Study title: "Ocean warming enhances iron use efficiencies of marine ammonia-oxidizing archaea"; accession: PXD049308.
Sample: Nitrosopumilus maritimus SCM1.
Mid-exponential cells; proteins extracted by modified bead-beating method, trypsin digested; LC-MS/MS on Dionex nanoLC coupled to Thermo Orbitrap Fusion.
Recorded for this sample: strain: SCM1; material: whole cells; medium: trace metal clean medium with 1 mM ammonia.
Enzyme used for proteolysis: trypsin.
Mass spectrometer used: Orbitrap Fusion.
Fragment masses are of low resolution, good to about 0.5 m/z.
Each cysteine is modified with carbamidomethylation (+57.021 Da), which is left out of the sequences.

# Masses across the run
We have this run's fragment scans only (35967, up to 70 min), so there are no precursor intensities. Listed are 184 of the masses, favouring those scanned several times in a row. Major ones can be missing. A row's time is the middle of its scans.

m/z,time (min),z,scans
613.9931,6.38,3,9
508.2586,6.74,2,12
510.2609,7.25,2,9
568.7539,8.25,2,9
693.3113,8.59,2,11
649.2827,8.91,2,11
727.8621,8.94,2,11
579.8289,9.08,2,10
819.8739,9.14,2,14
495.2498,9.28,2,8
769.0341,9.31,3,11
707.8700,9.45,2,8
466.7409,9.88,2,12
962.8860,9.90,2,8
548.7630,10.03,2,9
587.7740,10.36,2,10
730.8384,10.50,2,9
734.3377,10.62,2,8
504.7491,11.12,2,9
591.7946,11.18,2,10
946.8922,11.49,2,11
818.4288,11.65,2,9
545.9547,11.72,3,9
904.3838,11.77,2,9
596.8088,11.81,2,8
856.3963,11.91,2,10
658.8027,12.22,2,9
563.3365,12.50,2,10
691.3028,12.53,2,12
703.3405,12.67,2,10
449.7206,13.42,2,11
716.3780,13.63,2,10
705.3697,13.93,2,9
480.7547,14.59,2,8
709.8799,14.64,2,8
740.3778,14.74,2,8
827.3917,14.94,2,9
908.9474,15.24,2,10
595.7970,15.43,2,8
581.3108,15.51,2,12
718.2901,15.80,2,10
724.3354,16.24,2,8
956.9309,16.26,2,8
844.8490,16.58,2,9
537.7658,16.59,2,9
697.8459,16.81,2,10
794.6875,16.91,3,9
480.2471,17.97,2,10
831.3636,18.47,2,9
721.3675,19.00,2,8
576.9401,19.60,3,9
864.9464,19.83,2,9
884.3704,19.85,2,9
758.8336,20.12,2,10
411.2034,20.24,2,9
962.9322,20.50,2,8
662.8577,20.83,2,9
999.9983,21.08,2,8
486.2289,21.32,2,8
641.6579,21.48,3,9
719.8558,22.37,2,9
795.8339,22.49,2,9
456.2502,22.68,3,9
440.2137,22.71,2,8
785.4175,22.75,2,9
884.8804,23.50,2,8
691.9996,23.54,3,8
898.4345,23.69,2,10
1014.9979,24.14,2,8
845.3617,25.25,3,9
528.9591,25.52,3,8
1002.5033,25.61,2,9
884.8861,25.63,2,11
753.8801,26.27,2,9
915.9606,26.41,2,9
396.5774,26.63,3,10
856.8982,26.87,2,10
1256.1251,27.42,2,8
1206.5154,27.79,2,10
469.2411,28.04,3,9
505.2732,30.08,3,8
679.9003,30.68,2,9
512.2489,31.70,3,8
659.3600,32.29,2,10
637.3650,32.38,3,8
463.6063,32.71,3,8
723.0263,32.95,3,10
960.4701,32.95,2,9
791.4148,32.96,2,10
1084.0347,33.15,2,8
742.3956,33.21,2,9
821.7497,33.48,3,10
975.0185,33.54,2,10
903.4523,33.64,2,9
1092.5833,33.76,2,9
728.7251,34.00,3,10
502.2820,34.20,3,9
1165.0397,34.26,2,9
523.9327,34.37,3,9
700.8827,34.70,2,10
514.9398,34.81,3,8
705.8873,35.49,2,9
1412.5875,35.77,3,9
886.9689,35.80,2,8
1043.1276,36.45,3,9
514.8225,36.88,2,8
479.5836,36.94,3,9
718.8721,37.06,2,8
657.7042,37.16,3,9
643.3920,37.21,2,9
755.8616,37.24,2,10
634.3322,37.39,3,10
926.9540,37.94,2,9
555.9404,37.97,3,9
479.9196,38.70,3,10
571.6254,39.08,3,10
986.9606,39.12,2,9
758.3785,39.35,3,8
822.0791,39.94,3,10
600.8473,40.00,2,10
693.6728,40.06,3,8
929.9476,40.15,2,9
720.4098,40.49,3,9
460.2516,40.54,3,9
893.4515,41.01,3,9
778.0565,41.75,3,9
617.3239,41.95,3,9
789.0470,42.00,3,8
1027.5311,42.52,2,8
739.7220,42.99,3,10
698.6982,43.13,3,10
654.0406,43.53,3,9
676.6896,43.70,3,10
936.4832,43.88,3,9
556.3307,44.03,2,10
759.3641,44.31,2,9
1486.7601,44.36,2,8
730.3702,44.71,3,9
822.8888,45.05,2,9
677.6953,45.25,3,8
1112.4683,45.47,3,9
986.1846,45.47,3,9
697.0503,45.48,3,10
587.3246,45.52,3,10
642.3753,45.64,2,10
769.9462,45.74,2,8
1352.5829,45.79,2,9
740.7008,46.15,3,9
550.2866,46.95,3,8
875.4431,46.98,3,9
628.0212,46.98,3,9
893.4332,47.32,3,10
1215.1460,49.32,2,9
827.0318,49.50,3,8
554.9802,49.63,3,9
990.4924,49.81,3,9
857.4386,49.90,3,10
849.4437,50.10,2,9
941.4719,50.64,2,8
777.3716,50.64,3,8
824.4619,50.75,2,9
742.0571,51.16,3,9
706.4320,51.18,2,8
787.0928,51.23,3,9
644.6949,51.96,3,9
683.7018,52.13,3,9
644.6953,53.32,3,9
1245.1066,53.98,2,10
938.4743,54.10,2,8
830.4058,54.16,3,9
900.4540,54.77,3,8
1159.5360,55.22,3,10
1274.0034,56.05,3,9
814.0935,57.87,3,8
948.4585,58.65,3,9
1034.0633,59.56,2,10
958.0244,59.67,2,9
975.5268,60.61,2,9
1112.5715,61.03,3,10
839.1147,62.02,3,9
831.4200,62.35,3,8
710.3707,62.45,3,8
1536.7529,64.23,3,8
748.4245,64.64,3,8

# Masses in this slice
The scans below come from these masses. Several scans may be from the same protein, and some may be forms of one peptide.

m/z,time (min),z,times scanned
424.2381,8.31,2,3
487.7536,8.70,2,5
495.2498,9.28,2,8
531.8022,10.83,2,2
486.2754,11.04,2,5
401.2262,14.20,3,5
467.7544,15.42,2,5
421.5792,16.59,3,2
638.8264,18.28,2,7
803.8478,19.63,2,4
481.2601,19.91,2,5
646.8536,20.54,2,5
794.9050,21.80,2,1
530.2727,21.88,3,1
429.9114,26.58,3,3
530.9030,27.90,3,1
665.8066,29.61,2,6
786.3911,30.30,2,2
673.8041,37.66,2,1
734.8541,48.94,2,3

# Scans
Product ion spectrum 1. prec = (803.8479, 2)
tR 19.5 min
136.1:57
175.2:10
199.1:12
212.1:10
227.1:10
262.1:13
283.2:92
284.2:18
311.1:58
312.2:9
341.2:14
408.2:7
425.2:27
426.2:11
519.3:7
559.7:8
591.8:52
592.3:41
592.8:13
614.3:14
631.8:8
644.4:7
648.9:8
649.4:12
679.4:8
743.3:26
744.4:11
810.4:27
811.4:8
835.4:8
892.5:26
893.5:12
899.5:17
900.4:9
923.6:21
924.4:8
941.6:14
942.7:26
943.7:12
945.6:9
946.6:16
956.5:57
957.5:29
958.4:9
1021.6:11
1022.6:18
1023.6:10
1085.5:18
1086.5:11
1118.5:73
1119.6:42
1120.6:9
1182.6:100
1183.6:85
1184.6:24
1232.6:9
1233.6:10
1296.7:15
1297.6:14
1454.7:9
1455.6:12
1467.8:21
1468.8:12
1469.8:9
Proposed peptide: YFNPEGGVEYM[+15.9949]ER
Confidence: confident, 99%
Source protein: Glutamate dehydrogenase (Nmar_1312, A9A2G9)
Interpreted peaks:
175.2	y1
283.2	a2
311.1	b2
408.2	b3-NH3
425.2	b3
591.8	y10++
614.3	y4
648.9	y11++
743.3	y5
744.4	y5 M+1
899.5	y7
900.4	y7 M+1
956.5	y8
957.5	y8 M+1
1085.5	y9
1086.5	y9 M+1
1182.6	y10
1183.6	y10 M+1
1296.7	y11
1297.6	y11 M+1

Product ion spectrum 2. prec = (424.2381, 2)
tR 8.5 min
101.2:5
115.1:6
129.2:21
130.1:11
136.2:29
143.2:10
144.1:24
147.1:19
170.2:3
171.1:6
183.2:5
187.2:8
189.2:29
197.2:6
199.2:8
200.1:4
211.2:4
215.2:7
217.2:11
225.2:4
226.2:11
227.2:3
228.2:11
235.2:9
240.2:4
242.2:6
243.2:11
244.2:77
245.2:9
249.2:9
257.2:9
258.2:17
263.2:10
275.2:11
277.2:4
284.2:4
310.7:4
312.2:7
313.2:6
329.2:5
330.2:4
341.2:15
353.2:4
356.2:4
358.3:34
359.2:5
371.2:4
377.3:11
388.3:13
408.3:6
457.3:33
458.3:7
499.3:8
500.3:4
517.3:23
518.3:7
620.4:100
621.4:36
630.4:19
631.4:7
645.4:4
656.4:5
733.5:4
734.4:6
Proposed peptide: GGIYVNPK
Confidence: confident, 99%
Source protein: Glutamate dehydrogenase (Nmar_1312, A9A2G9)
Interpreted peaks:
115.1	b2
129.2	y1-H2O
136.2	imm Y
147.1	y1
226.2	y2-H2O
228.2	b3
244.2	y2
310.7	y5++
341.2	y3-NH3
358.3	y3
359.2	y3 M+1
457.3	y4
458.3	y4 M+1
620.4	y5
621.4	y5 M+1
733.5	y6

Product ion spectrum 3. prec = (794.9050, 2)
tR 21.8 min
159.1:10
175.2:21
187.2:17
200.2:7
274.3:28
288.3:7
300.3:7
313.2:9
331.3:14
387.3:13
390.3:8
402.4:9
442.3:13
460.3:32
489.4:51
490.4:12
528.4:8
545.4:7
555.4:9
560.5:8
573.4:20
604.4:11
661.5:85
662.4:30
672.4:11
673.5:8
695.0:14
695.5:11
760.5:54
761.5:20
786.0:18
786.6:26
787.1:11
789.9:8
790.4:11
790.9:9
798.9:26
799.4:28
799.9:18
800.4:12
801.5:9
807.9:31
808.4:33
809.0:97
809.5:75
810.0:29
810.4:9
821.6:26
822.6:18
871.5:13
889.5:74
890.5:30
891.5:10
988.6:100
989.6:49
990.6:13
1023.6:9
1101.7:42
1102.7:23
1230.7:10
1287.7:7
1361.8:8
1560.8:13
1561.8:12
Proposed peptide: QVNDACDILGIKDK
Confidence: fairly confident, 90%
Source protein: Glutamate dehydrogenase (Nmar_1312, A9A2G9)
Interpreted peaks:
200.2	a2
390.3	y3
528.4	b5
560.5	y5
786.0	precursor-H2O++
786.6	y7
1361.8	y12

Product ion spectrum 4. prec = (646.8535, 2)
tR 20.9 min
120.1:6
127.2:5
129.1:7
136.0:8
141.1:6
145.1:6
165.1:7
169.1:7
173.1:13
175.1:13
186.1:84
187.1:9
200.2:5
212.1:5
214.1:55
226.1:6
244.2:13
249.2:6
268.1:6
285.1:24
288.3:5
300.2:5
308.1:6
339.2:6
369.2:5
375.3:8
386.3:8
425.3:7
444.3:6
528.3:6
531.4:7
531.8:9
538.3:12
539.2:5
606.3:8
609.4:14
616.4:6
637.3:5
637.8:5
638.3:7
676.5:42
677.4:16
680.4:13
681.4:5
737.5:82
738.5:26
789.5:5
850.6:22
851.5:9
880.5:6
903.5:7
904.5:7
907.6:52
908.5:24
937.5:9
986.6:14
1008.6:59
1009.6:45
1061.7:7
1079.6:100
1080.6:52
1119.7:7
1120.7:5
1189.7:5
Proposed peptide: NVATGLGAAYTVR
Confidence: confident, 99%
Source protein: Glutamate dehydrogenase (Nmar_1312, A9A2G9)
Interpreted peaks:
136.0	imm Y
175.1	y1
186.1	a2
214.1	b2
268.1	b3-NH3
285.1	b3
375.3	y3
386.3	b4
425.3	b5-H2O
528.3	a6
538.3	y4
609.4	y5
680.4	y6
681.4	y6 M+1
737.5	y7
850.6	y8
851.5	y8 M+1
907.6	y9
908.5	y9 M+1
1008.6	y10
1009.6	y10 M+1
1061.7	y11-H2O
1079.6	y11
1080.6	y11 M+1

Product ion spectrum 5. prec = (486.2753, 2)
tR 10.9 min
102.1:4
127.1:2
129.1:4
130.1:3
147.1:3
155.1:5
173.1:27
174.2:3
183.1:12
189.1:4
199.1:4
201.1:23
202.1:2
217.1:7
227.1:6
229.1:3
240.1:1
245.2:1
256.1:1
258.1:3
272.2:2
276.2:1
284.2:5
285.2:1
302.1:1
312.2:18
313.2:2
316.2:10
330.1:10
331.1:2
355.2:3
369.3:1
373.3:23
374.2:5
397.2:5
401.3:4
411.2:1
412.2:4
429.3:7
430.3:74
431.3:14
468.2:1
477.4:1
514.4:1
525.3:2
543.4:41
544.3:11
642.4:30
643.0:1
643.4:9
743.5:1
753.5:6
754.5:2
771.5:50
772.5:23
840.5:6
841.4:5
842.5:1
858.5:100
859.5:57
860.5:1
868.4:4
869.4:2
Proposed peptide: ISEVIGPEK
Confidence: confident, 99%
Source protein: Glutamate dehydrogenase (Nmar_1312, A9A2G9)
Interpreted peaks:
129.1	y1-H2O
147.1	y1
173.1	a2
183.1	b2-H2O
201.1	b2
258.1	y2-H2O
276.2	y2
312.2	b3-H2O
330.1	b3
355.2	y3-H2O
373.3	y3
374.2	y3 M+1
401.3	a4
411.2	b4-H2O
429.3	b4
430.3	y4
431.3	y4 M+1
543.4	y5
544.3	y5 M+1
642.4	y6
753.5	y7-H2O
771.5	y7
772.5	y7 M+1
840.5	y8-H2O
858.5	y8
859.5	y8 M+1

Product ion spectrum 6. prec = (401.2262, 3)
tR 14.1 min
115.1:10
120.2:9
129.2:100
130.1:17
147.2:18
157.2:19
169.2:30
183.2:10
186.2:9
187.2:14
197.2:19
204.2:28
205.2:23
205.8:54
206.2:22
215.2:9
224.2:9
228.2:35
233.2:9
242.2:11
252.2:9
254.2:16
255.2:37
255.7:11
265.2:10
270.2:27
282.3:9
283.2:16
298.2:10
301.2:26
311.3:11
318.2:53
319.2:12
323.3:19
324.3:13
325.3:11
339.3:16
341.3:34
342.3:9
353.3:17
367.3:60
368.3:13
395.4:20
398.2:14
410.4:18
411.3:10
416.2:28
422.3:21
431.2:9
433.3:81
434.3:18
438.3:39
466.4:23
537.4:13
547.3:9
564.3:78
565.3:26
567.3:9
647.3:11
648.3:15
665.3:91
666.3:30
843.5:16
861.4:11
Proposed peptide: VKIPVTMDNGK
Confidence: confident, 99%
Source protein: Glutamate dehydrogenase (Nmar_1312, A9A2G9)
Interpreted peaks:
129.2	y1-H2O
147.2	y1
187.2	y2-NH3
204.2	y2
228.2	b2
301.2	y3-NH3
318.2	y3
323.3	b3-H2O
341.3	b3
395.4	precursor-H2O+++
410.4	a4
416.2	y4-NH3
431.2	y8++
433.3	y4
434.3	y4 M+1
438.3	b4
537.4	b5
547.3	y5-NH3
564.3	y5
565.3	y5 M+1
648.3	y6-NH3
665.3	y6
666.3	y6 M+1
861.4	y8

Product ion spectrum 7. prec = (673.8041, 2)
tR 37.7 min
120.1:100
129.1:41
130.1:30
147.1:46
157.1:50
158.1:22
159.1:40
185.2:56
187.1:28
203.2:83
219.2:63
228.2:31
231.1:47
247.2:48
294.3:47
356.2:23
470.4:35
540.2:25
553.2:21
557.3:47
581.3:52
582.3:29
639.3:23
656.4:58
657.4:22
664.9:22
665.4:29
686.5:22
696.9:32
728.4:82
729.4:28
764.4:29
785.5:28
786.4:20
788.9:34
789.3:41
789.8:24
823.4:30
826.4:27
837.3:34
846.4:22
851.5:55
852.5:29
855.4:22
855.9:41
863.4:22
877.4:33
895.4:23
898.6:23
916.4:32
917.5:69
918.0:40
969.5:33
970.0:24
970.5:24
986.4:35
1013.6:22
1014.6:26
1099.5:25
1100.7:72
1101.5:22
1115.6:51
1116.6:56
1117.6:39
Proposed peptide: EM[+15.9949]TQIMDTFSK
Confidence: tentative, 50%
Alternatives: SNMTTM[+15.9949]EEIFK, doubtful, 20%; something else, doubtful, 30%
Source protein: Glutamate dehydrogenase (Nmar_1312, A9A2G9), if the peptide is right
Interpreted peaks, assuming the first:
120.1	imm F
129.1	y1-H2O
147.1	y1
664.9	precursor-H2O++
728.4	y6
729.4	y6 M+1
969.5	y8

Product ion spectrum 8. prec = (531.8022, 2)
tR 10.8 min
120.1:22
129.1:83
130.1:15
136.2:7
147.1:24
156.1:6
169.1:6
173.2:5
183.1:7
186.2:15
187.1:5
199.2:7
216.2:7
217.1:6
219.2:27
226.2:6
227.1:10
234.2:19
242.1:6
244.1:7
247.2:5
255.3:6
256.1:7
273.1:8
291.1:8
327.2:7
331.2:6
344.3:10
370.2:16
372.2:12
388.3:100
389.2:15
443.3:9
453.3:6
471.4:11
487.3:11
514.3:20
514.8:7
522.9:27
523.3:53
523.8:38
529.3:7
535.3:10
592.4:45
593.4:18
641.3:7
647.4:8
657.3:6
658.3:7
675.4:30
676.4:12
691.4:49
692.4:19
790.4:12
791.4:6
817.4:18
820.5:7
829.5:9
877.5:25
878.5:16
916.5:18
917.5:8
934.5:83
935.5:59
Proposed peptide: KGSVVGFPGSK
Confidence: confident, 99%
Source protein: Glutamate dehydrogenase (Nmar_1312, A9A2G9)
Interpreted peaks:
120.1	imm F
129.1	y1-H2O
147.1	y1
169.1	b2-NH3
186.2	b2
216.2	y2-H2O
234.2	y2
255.3	b3-H2O
256.1	b3-NH3
273.1	b3
291.1	y3
344.3	a4
370.2	y4-H2O
372.2	b4
388.3	y4
389.2	y4 M+1
443.3	a5
453.3	b5-H2O
471.4	b5
522.9	precursor-H2O++
535.3	y5
592.4	y6
593.4	y6 M+1
647.4	a7
657.3	b7-H2O
658.3	b7-NH3
675.4	b7
676.4	b7 M+1
691.4	y7
692.4	y7 M+1
790.4	y8
791.4	y8 M+1
829.5	b9
877.5	y9
878.5	y9 M+1
916.5	b10
934.5	y10
935.5	y10 M+1

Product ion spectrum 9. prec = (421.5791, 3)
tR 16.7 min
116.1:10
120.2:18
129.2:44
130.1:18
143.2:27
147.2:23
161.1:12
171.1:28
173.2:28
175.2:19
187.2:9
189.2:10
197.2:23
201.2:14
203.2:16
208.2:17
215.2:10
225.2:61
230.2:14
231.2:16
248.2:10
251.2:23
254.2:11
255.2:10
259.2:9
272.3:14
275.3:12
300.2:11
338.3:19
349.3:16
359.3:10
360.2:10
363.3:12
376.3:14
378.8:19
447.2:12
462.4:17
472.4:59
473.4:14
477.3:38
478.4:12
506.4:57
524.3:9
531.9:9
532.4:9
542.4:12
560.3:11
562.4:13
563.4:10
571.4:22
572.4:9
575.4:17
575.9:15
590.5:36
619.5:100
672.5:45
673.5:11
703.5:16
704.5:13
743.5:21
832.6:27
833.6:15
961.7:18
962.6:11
Proposed peptide: none found

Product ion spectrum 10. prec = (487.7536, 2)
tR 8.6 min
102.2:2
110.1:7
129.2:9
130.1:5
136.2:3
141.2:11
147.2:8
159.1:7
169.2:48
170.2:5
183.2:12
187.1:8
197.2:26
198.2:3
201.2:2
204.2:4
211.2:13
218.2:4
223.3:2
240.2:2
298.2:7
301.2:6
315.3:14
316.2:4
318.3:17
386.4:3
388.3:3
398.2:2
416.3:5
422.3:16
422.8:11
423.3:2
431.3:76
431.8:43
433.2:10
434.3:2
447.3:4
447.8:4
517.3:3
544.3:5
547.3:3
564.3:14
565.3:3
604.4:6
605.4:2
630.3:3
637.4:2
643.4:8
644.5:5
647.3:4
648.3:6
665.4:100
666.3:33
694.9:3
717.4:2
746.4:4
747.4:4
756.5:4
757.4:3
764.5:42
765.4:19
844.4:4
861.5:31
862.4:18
Compared with scan 6, this peptide measures about 227.16 Da lighter. The peaks in common include scan 6's y1, y2, y3, y4, y5, y6, y8 and y8++. Shifted by that mass: that scan's b4 to 211.2 (b2 here).
Proposed peptide: IPVTMDNGK
Confidence: confident, 99%
Source protein: Glutamate dehydrogenase (Nmar_1312, A9A2G9)
Interpreted peaks:
129.2	y1-H2O
147.2	y1
183.2	a2
204.2	y2
211.2	b2
318.3	y3
416.3	y4-NH3
422.3	y8-H2O++
431.3	y8++
433.2	y4
434.3	y4 M+1
547.3	y5-NH3
564.3	y5
565.3	y5 M+1
647.3	y6-H2O
648.3	y6-NH3
665.4	y6
666.3	y6 M+1
746.4	y7-H2O
764.5	y7
765.4	y7 M+1
844.4	y8-NH3
861.5	y8
862.4	y8 M+1

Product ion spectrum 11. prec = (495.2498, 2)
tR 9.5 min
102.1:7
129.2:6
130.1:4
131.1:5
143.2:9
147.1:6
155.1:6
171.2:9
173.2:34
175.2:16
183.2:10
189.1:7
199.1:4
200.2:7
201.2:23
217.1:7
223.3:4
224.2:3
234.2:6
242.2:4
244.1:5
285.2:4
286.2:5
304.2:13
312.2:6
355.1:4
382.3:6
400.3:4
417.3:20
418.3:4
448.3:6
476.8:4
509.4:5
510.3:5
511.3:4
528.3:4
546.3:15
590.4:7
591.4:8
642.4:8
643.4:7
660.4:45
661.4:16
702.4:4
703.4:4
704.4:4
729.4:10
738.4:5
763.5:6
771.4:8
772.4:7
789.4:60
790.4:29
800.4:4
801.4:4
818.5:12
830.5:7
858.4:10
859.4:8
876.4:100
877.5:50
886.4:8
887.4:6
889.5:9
Proposed peptide: LSENELER
Confidence: confident, 99%
Source protein: Glutamate dehydrogenase (Nmar_1312, A9A2G9)
Interpreted peaks:
173.2	a2
175.2	y1
183.2	b2-H2O
201.2	b2
286.2	y2-H2O
304.2	y2
312.2	b3-H2O
400.3	y3-NH3
417.3	y3
418.3	y3 M+1
528.3	y4-H2O
546.3	y4
642.4	y5-H2O
660.4	y5
661.4	y5 M+1
771.4	y6-H2O
789.4	y6
790.4	y6 M+1
858.4	y7-H2O
876.4	y7
877.5	y7 M+1

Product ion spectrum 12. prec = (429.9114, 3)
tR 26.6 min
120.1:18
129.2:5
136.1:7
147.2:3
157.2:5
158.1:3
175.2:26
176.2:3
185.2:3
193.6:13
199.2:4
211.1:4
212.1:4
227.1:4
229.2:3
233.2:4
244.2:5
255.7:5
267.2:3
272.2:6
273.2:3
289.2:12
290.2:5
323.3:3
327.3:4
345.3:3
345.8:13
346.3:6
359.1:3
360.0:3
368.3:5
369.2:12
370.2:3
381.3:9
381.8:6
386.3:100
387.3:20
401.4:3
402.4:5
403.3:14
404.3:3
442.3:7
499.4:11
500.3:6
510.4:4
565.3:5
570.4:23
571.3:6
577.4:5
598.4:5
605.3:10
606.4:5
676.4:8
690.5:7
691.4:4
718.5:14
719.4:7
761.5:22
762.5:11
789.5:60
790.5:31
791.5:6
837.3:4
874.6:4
Proposed peptide: GIRDYLAIPNR
Confidence: confident, 99%
Source protein: Glutamate dehydrogenase (Nmar_1312, A9A2G9)
Interpreted peaks:
136.1	imm Y
157.2	y1-H2O
175.2	y1
193.6	y3++
272.2	y2-NH3
289.2	y2
327.3	b3
368.3	y3-H2O
369.2	y3-NH3
370.2	y3-NH3 M+1
386.3	y3
387.3	y3 M+1
442.3	b4
499.4	y4
570.4	y5
571.3	y5 M+1
605.3	b5
606.4	b5 M+1
718.5	b6
719.4	b6 M+1
761.5	a7
789.5	b7
790.5	b7 M+1

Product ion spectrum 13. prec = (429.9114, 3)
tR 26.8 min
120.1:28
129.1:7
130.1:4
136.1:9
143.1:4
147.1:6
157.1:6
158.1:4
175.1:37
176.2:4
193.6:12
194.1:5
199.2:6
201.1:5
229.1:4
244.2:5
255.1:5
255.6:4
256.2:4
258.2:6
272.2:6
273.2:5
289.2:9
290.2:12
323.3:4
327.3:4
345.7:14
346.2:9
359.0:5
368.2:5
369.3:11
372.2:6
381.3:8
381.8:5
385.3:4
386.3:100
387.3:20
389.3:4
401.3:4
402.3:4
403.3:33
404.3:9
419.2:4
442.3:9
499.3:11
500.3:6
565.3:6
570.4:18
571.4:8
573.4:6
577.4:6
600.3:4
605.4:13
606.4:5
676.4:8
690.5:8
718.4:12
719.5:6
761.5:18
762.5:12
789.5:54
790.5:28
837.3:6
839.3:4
Same precursor as scan 12 and at about the same time. The peaks in common include scan 12's b6, b7, y1, y2, y3, y3++, y4 and y5.
Proposed peptide: GIRDYLAIPNR
Confidence: confident, 99%
Source protein: Glutamate dehydrogenase (Nmar_1312, A9A2G9)
Interpreted peaks:
136.1	imm Y
143.1	a2
157.1	y1-H2O
175.1	y1
193.6	y3++
272.2	y2-NH3
289.2	y2
327.3	b3
368.2	y3-H2O
369.3	y3-NH3
386.3	y3
387.3	y3 M+1
442.3	b4
499.3	y4
570.4	y5
571.4	y5 M+1
605.4	b5
606.4	b5 M+1
718.4	b6
719.5	b6 M+1
789.5	b7
790.5	b7 M+1

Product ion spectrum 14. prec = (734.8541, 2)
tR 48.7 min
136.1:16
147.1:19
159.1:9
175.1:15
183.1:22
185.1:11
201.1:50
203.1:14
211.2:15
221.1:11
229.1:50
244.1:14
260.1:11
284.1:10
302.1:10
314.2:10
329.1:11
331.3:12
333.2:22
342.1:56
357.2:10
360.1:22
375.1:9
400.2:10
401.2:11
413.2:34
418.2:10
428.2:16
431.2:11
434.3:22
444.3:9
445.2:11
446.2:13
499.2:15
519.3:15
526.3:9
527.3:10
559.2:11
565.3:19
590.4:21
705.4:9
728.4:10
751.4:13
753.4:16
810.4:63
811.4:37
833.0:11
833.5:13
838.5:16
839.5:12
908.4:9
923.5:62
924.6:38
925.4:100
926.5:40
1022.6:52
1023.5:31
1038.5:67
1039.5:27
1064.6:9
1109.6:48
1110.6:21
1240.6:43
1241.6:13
Proposed peptide: EVMALSSWMTWK
Confidence: confident, 99%
Source protein: Glutamate dehydrogenase (Nmar_1312, A9A2G9)
Interpreted peaks:
147.1	y1
159.1	imm W
201.1	a2
211.2	b2-H2O
229.1	b2
333.2	y2
342.1	b3-H2O
360.1	b3
413.2	b4-H2O
431.2	b4
434.3	y3
526.3	b5-H2O
565.3	y4
751.4	y5
838.5	y6
908.4	y7-NH3
925.4	y7
926.5	y7 M+1
1038.5	y8
1039.5	y8 M+1
1109.6	y9
1110.6	y9 M+1
1240.6	y10
1241.6	y10 M+1

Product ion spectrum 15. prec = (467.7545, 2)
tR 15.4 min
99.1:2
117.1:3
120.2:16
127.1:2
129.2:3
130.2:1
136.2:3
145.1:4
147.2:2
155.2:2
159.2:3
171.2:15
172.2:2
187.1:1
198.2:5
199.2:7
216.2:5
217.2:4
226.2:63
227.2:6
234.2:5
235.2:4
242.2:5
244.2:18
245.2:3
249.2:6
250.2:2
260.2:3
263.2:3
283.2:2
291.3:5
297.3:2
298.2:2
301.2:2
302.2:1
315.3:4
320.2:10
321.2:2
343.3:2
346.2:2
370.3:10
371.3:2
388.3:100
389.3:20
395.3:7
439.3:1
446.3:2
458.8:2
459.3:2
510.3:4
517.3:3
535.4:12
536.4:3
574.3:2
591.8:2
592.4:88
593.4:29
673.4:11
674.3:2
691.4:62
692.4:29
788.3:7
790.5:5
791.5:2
Against scan 8, the neutral mass is about 128.10 Da lighter. The peaks in common include scan 8's y1, y2, y3, y4, y5, y6, y7 and y8. Moved by the same mass: scan 8's b3 to 145.1 (b2 here), b4 to 244.2 (b3 here), b5 to 343.3 (b4 here).
Proposed peptide: GSVVGFPGSK
Confidence: confident, 99%
Source protein: Glutamate dehydrogenase (Nmar_1312, A9A2G9)
Interpreted peaks:
117.1	a2
120.2	imm F
127.1	b2-H2O
129.2	y1-H2O
145.1	b2
147.2	y1
226.2	b3-H2O
234.2	y2
244.2	b3
291.3	y3
315.3	a4
343.3	b4
346.2	y7++
370.3	y4-H2O
388.3	y4
389.3	y4 M+1
517.3	y5-H2O
535.4	y5
536.4	y5 M+1
574.3	y6-H2O
592.4	y6
593.4	y6 M+1
673.4	y7-H2O or a8
691.4	y7
692.4	y7 M+1
790.5	y8
791.5	y8 M+1

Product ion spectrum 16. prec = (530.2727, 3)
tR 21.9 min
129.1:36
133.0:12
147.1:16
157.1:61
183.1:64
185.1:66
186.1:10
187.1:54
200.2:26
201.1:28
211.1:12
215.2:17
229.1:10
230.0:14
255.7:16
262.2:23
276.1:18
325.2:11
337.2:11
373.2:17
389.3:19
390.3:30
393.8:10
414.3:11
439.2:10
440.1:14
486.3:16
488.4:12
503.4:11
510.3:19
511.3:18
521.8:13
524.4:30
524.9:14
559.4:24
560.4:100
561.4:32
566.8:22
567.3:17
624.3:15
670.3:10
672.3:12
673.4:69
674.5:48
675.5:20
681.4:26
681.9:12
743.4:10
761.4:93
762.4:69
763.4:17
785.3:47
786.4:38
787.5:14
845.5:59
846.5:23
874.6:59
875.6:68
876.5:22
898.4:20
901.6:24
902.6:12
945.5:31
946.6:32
Proposed peptide: QVNDACDILGIKDK
Confidence: confident, 99%
Source protein: Glutamate dehydrogenase (Nmar_1312, A9A2G9)
Interpreted peaks:
129.1	y1-H2O
147.1	y1
200.2	a2
211.1	b2-NH3
262.2	y2
325.2	b3-NH3
337.2	y6++
373.2	y3-NH3
390.3	y3
393.8	y7++
439.2	b4-H2O
486.3	y4-NH3
503.4	y4
510.3	b5-H2O
524.4	precursor-H2O+++
560.4	y5
561.4	y5 M+1
566.8	y10++
624.3	y11++
670.3	b6-H2O
673.4	y6
681.4	y12++
898.4	b8-H2O
901.6	y8
902.6	y8 M+1

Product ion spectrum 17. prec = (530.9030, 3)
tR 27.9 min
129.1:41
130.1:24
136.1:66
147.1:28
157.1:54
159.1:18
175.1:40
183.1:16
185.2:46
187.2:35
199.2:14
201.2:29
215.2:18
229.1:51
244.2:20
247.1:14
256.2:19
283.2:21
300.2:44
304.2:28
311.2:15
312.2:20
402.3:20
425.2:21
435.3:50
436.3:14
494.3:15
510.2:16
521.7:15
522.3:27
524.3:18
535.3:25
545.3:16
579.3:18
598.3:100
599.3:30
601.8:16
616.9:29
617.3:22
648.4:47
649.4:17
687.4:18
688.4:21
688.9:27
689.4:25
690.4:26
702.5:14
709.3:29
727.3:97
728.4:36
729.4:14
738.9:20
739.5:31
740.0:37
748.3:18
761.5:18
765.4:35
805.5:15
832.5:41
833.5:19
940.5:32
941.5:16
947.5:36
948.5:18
Relative to scan 1, this peptide measures about 15.99 Da lighter. The peaks in common include that scan's b2, b3 and y1. Shifted by that mass: that scan's y4 to 598.3, y5 to 727.3, y8 to 940.5.
Proposed peptide: YFNPEGGVEYMER
Confidence: confident, 99%
Source protein: Glutamate dehydrogenase (Nmar_1312, A9A2G9)
Interpreted peaks:
136.1	imm Y
157.1	y1-H2O
175.1	y1
283.2	a2
304.2	y2
311.2	b2
425.2	b3
435.3	y3
436.3	y3 M+1
494.3	a4
522.3	b4
535.3	y9++
598.3	y4
599.3	y4 M+1
727.3	y5
728.4	y5 M+1
765.4	b7
940.5	y8
941.5	y8 M+1

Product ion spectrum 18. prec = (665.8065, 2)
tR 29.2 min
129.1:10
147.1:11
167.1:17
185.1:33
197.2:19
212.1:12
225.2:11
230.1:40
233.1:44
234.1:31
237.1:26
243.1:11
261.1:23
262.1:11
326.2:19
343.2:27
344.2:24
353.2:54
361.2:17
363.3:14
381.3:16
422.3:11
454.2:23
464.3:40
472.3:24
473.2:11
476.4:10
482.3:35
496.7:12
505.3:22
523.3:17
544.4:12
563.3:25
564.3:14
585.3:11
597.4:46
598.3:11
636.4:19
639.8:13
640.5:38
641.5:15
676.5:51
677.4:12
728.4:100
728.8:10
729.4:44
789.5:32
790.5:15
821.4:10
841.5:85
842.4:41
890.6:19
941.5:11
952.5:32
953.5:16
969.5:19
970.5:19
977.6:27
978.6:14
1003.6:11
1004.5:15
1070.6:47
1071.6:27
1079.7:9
Proposed peptide: EMTQIMDTFSK
Confidence: confident, 99%
Source protein: Glutamate dehydrogenase (Nmar_1312, A9A2G9)
Interpreted peaks:
129.1	y1-H2O
147.1	y1
233.1	a2
243.1	b2-H2O
261.1	b2
363.3	y3-H2O
381.3	y3
464.3	y4-H2O
472.3	b4-H2O
482.3	y4
585.3	b5-H2O
597.4	y5
598.3	y5 M+1
728.4	y6
821.4	a7
841.5	y7
842.4	y7 M+1
969.5	y8
1070.6	y9
1071.6	y9 M+1

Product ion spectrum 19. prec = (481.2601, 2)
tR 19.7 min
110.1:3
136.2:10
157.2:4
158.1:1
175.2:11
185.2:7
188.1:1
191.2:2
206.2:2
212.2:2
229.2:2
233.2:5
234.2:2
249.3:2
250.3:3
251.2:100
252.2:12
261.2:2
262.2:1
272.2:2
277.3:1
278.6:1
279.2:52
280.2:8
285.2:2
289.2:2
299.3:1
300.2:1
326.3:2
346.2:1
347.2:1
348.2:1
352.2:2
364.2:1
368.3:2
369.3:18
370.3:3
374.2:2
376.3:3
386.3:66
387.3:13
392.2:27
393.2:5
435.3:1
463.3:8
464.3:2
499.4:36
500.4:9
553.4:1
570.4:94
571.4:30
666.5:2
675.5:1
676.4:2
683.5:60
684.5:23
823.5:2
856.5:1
Against scan 12, this peptide measures about 326.21 Da lighter. Recurring here: that scan's y1, y2, y3, y4 and y5. Moved by the same mass: that scan's b5 to 279.2 (b2 here), b6 to 392.2 (b3 here), b7 to 463.3 (b4 here).
Proposed peptide: DYLAIPNR
Confidence: confident, 99%
Source protein: Glutamate dehydrogenase (Nmar_1312, A9A2G9)
Interpreted peaks:
136.2	imm Y
157.2	y1-H2O
175.2	y1
250.3	y4++
251.2	a2
272.2	y2-NH3
279.2	b2
289.2	y2
368.3	y3-H2O
369.3	y3-NH3
370.3	y3-NH3 M+1
374.2	b3-H2O
386.3	y3
387.3	y3 M+1
392.2	b3
393.2	b3 M+1
463.3	b4
464.3	b4 M+1
499.4	y4
500.4	y4 M+1
570.4	y5
571.4	y5 M+1
683.5	y6
684.5	y6 M+1

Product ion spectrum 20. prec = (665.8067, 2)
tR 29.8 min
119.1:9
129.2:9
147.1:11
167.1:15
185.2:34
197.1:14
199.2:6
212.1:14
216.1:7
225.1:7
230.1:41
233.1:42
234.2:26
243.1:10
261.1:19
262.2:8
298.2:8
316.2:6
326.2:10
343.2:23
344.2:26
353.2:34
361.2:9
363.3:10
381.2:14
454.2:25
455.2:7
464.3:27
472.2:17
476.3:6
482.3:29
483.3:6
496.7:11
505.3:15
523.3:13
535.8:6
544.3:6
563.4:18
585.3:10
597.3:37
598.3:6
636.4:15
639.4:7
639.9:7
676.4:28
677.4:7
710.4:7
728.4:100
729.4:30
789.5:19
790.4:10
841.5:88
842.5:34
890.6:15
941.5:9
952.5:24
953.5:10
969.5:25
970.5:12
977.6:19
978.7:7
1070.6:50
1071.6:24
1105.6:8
The same precursor as scan 18. Recurring here: scan 18's y1, y3, y4, y5, y6, y7, y8 and y9.
Proposed peptide: EMTQIMDTFSK
Confidence: confident, 99%
Source protein: Glutamate dehydrogenase (Nmar_1312, A9A2G9)
Interpreted peaks:
129.2	y1-H2O
147.1	y1
216.1	y2-H2O
233.1	a2
234.2	y2
243.1	b2-H2O
261.1	b2
344.2	b3-H2O
363.3	y3-H2O
381.2	y3
464.3	y4-H2O
472.2	b4-H2O
476.3	y8-H2O++
482.3	y4
483.3	y4 M+1
535.8	y9++
585.3	b5-H2O
597.3	y5
598.3	y5 M+1
710.4	y6-H2O
728.4	y6
729.4	y6 M+1
841.5	y7
842.5	y7 M+1
952.5	y8-NH3
953.5	y8-NH3 M+1
969.5	y8
970.5	y8 M+1
1070.6	y9
1071.6	y9 M+1

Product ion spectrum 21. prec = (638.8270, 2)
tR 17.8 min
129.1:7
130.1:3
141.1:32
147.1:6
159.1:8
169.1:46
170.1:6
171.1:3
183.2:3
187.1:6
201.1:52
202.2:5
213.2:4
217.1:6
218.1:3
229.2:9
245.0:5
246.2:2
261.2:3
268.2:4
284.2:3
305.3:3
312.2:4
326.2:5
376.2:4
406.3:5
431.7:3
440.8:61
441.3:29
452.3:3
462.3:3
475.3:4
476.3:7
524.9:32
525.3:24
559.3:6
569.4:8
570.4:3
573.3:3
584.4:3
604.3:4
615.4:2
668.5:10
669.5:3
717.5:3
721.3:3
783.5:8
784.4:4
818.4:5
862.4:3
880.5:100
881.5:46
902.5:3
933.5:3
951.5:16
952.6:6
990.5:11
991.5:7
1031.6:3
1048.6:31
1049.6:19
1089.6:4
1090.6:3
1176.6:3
Proposed peptide: DIPAPDVYTTGK
Confidence: confident, 99%
Source protein: Glutamate dehydrogenase (Nmar_1312, A9A2G9)
Interpreted peaks:
129.1	y1-H2O
147.1	y1
187.1	y2-NH3
201.1	a2
229.2	b2
305.3	y3
326.2	b3
406.3	y4
440.8	y8++
524.9	y10++
569.4	y5
570.4	y5 M+1
668.5	y6
669.5	y6 M+1
783.5	y7
784.4	y7 M+1
862.4	y8-H2O
880.5	y8
881.5	y8 M+1
933.5	y9-H2O
951.5	y9
952.6	y9 M+1
1031.6	y10-NH3
1048.6	y10
1049.6	y10 M+1

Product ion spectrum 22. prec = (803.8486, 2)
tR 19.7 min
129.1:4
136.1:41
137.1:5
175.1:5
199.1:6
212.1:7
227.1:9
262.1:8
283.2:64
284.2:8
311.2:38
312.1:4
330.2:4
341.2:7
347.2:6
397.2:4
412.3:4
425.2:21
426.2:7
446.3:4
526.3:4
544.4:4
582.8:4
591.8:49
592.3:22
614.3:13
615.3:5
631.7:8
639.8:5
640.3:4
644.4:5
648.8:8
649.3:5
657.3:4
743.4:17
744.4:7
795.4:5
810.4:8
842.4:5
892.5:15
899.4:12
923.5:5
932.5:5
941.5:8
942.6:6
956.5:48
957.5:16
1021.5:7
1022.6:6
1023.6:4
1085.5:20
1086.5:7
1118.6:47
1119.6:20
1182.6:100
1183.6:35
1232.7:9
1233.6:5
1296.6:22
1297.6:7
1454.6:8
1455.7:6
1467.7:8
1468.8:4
Same precursor as scan 1 and at about the same time. Recurring here: scan 1's y5, y7, y8, y9, y10, y10++, y11 and y11++.
Proposed peptide: YFNPEGGVEYM[+15.9949]ER
Confidence: confident, 99%
Source protein: Glutamate dehydrogenase (Nmar_1312, A9A2G9)
Interpreted peaks:
175.1	y1
283.2	a2
311.2	b2
397.2	a3
425.2	b3
426.2	b3 M+1
582.8	y10-H2O++
591.8	y10++
614.3	y4
615.3	y4 M+1
639.8	y11-H2O++
648.8	y11++
743.4	y5
744.4	y5 M+1
842.4	y6
899.4	y7
956.5	y8
957.5	y8 M+1
1085.5	y9
1086.5	y9 M+1
1182.6	y10
1183.6	y10 M+1
1296.6	y11
1297.6	y11 M+1

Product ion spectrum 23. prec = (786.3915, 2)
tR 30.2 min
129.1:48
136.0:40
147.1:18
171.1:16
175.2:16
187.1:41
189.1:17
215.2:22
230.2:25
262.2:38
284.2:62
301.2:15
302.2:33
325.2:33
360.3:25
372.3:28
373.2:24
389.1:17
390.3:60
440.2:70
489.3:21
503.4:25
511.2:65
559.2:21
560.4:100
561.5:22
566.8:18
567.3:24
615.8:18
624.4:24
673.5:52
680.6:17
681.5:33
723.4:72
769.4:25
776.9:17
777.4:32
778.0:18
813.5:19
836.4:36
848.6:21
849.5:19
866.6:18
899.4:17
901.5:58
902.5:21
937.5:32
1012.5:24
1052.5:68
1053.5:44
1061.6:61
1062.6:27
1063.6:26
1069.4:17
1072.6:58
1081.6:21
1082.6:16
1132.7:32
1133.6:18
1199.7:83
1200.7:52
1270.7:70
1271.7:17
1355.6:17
Compared with scan 3, this peptide measures about 17.03 Da lighter. The peaks in common include scan 3's y3 and y5. Moved by the same mass: that scan's b5 to 511.2.
Proposed peptide: [-17.0265]-QVNDACDILGIKDK
Confidence: confident, 99%
Source protein: Glutamate dehydrogenase (Nmar_1312, A9A2G9)
Interpreted peaks:
129.1	y1-H2O
147.1	y1
262.2	y2
325.2	b3
372.3	y3-H2O
390.3	y3
440.2	b4
503.4	y4
511.2	b5
560.4	y5
561.5	y5 M+1
566.8	y10++
624.4	y11++
673.5	y6
681.5	y12++
777.4	precursor-H2O++
899.4	b8
901.5	y8
902.5	y8 M+1
1012.5	b9
1061.6	y9
1062.6	y9 M+1
1069.4	b10
1132.7	y10
1133.6	y10 M+1

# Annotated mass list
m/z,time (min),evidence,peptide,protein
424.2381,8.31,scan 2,GGIYVNPK,Glutamate dehydrogenase (A9A2G9)
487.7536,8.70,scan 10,IPVTMDNGK,Glutamate dehydrogenase (A9A2G9)
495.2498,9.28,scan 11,LSENELER,Glutamate dehydrogenase (A9A2G9)
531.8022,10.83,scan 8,KGSVVGFPGSK,Glutamate dehydrogenase (A9A2G9)
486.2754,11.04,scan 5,ISEVIGPEK,Glutamate dehydrogenase (A9A2G9)
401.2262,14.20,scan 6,VKIPVTMDNGK,Glutamate dehydrogenase (A9A2G9)
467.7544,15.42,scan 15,GSVVGFPGSK,Glutamate dehydrogenase (A9A2G9)
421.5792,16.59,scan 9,unknown,-
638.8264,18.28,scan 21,DIPAPDVYTTGK,Glutamate dehydrogenase (A9A2G9)
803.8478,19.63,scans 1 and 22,YFNPEGGVEYM[+15.9949]ER,Glutamate dehydrogenase (A9A2G9)
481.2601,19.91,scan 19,DYLAIPNR,Glutamate dehydrogenase (A9A2G9)
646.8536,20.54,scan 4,NVATGLGAAYTVR,Glutamate dehydrogenase (A9A2G9)
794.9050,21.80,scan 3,QVNDACDILGIKDK,Glutamate dehydrogenase (A9A2G9)
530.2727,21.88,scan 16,QVNDACDILGIKDK,Glutamate dehydrogenase (A9A2G9)
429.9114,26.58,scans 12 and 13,GIRDYLAIPNR,Glutamate dehydrogenase (A9A2G9)
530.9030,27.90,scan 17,YFNPEGGVEYMER,Glutamate dehydrogenase (A9A2G9)
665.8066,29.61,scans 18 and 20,EMTQIMDTFSK,Glutamate dehydrogenase (A9A2G9)
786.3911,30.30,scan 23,[-17.0265]-QVNDACDILGIKDK,Glutamate dehydrogenase (A9A2G9)
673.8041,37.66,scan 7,EM[+15.9949]TQIMDTFSK (only a guess),"Glutamate dehydrogenase (A9A2G9), if the peptide is right"
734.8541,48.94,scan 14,EVMALSSWMTWK,Glutamate dehydrogenase (A9A2G9)

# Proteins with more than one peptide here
- Scans 1, 2, 3, 4, 5, 6, 8, 10, 11, 12, 13, 14, 15, 16, 17, 18, 19, 20, 21, 22 and 23: 15 peptides of Glutamate dehydrogenase (Nmar_1312, A9A2G9). These scans cover residues 13-37, 41-51, 75-99, 112-119, 123-130, 139-170, 195-207 and 273-283 of its 424 residues. Scan 7 may belong here too.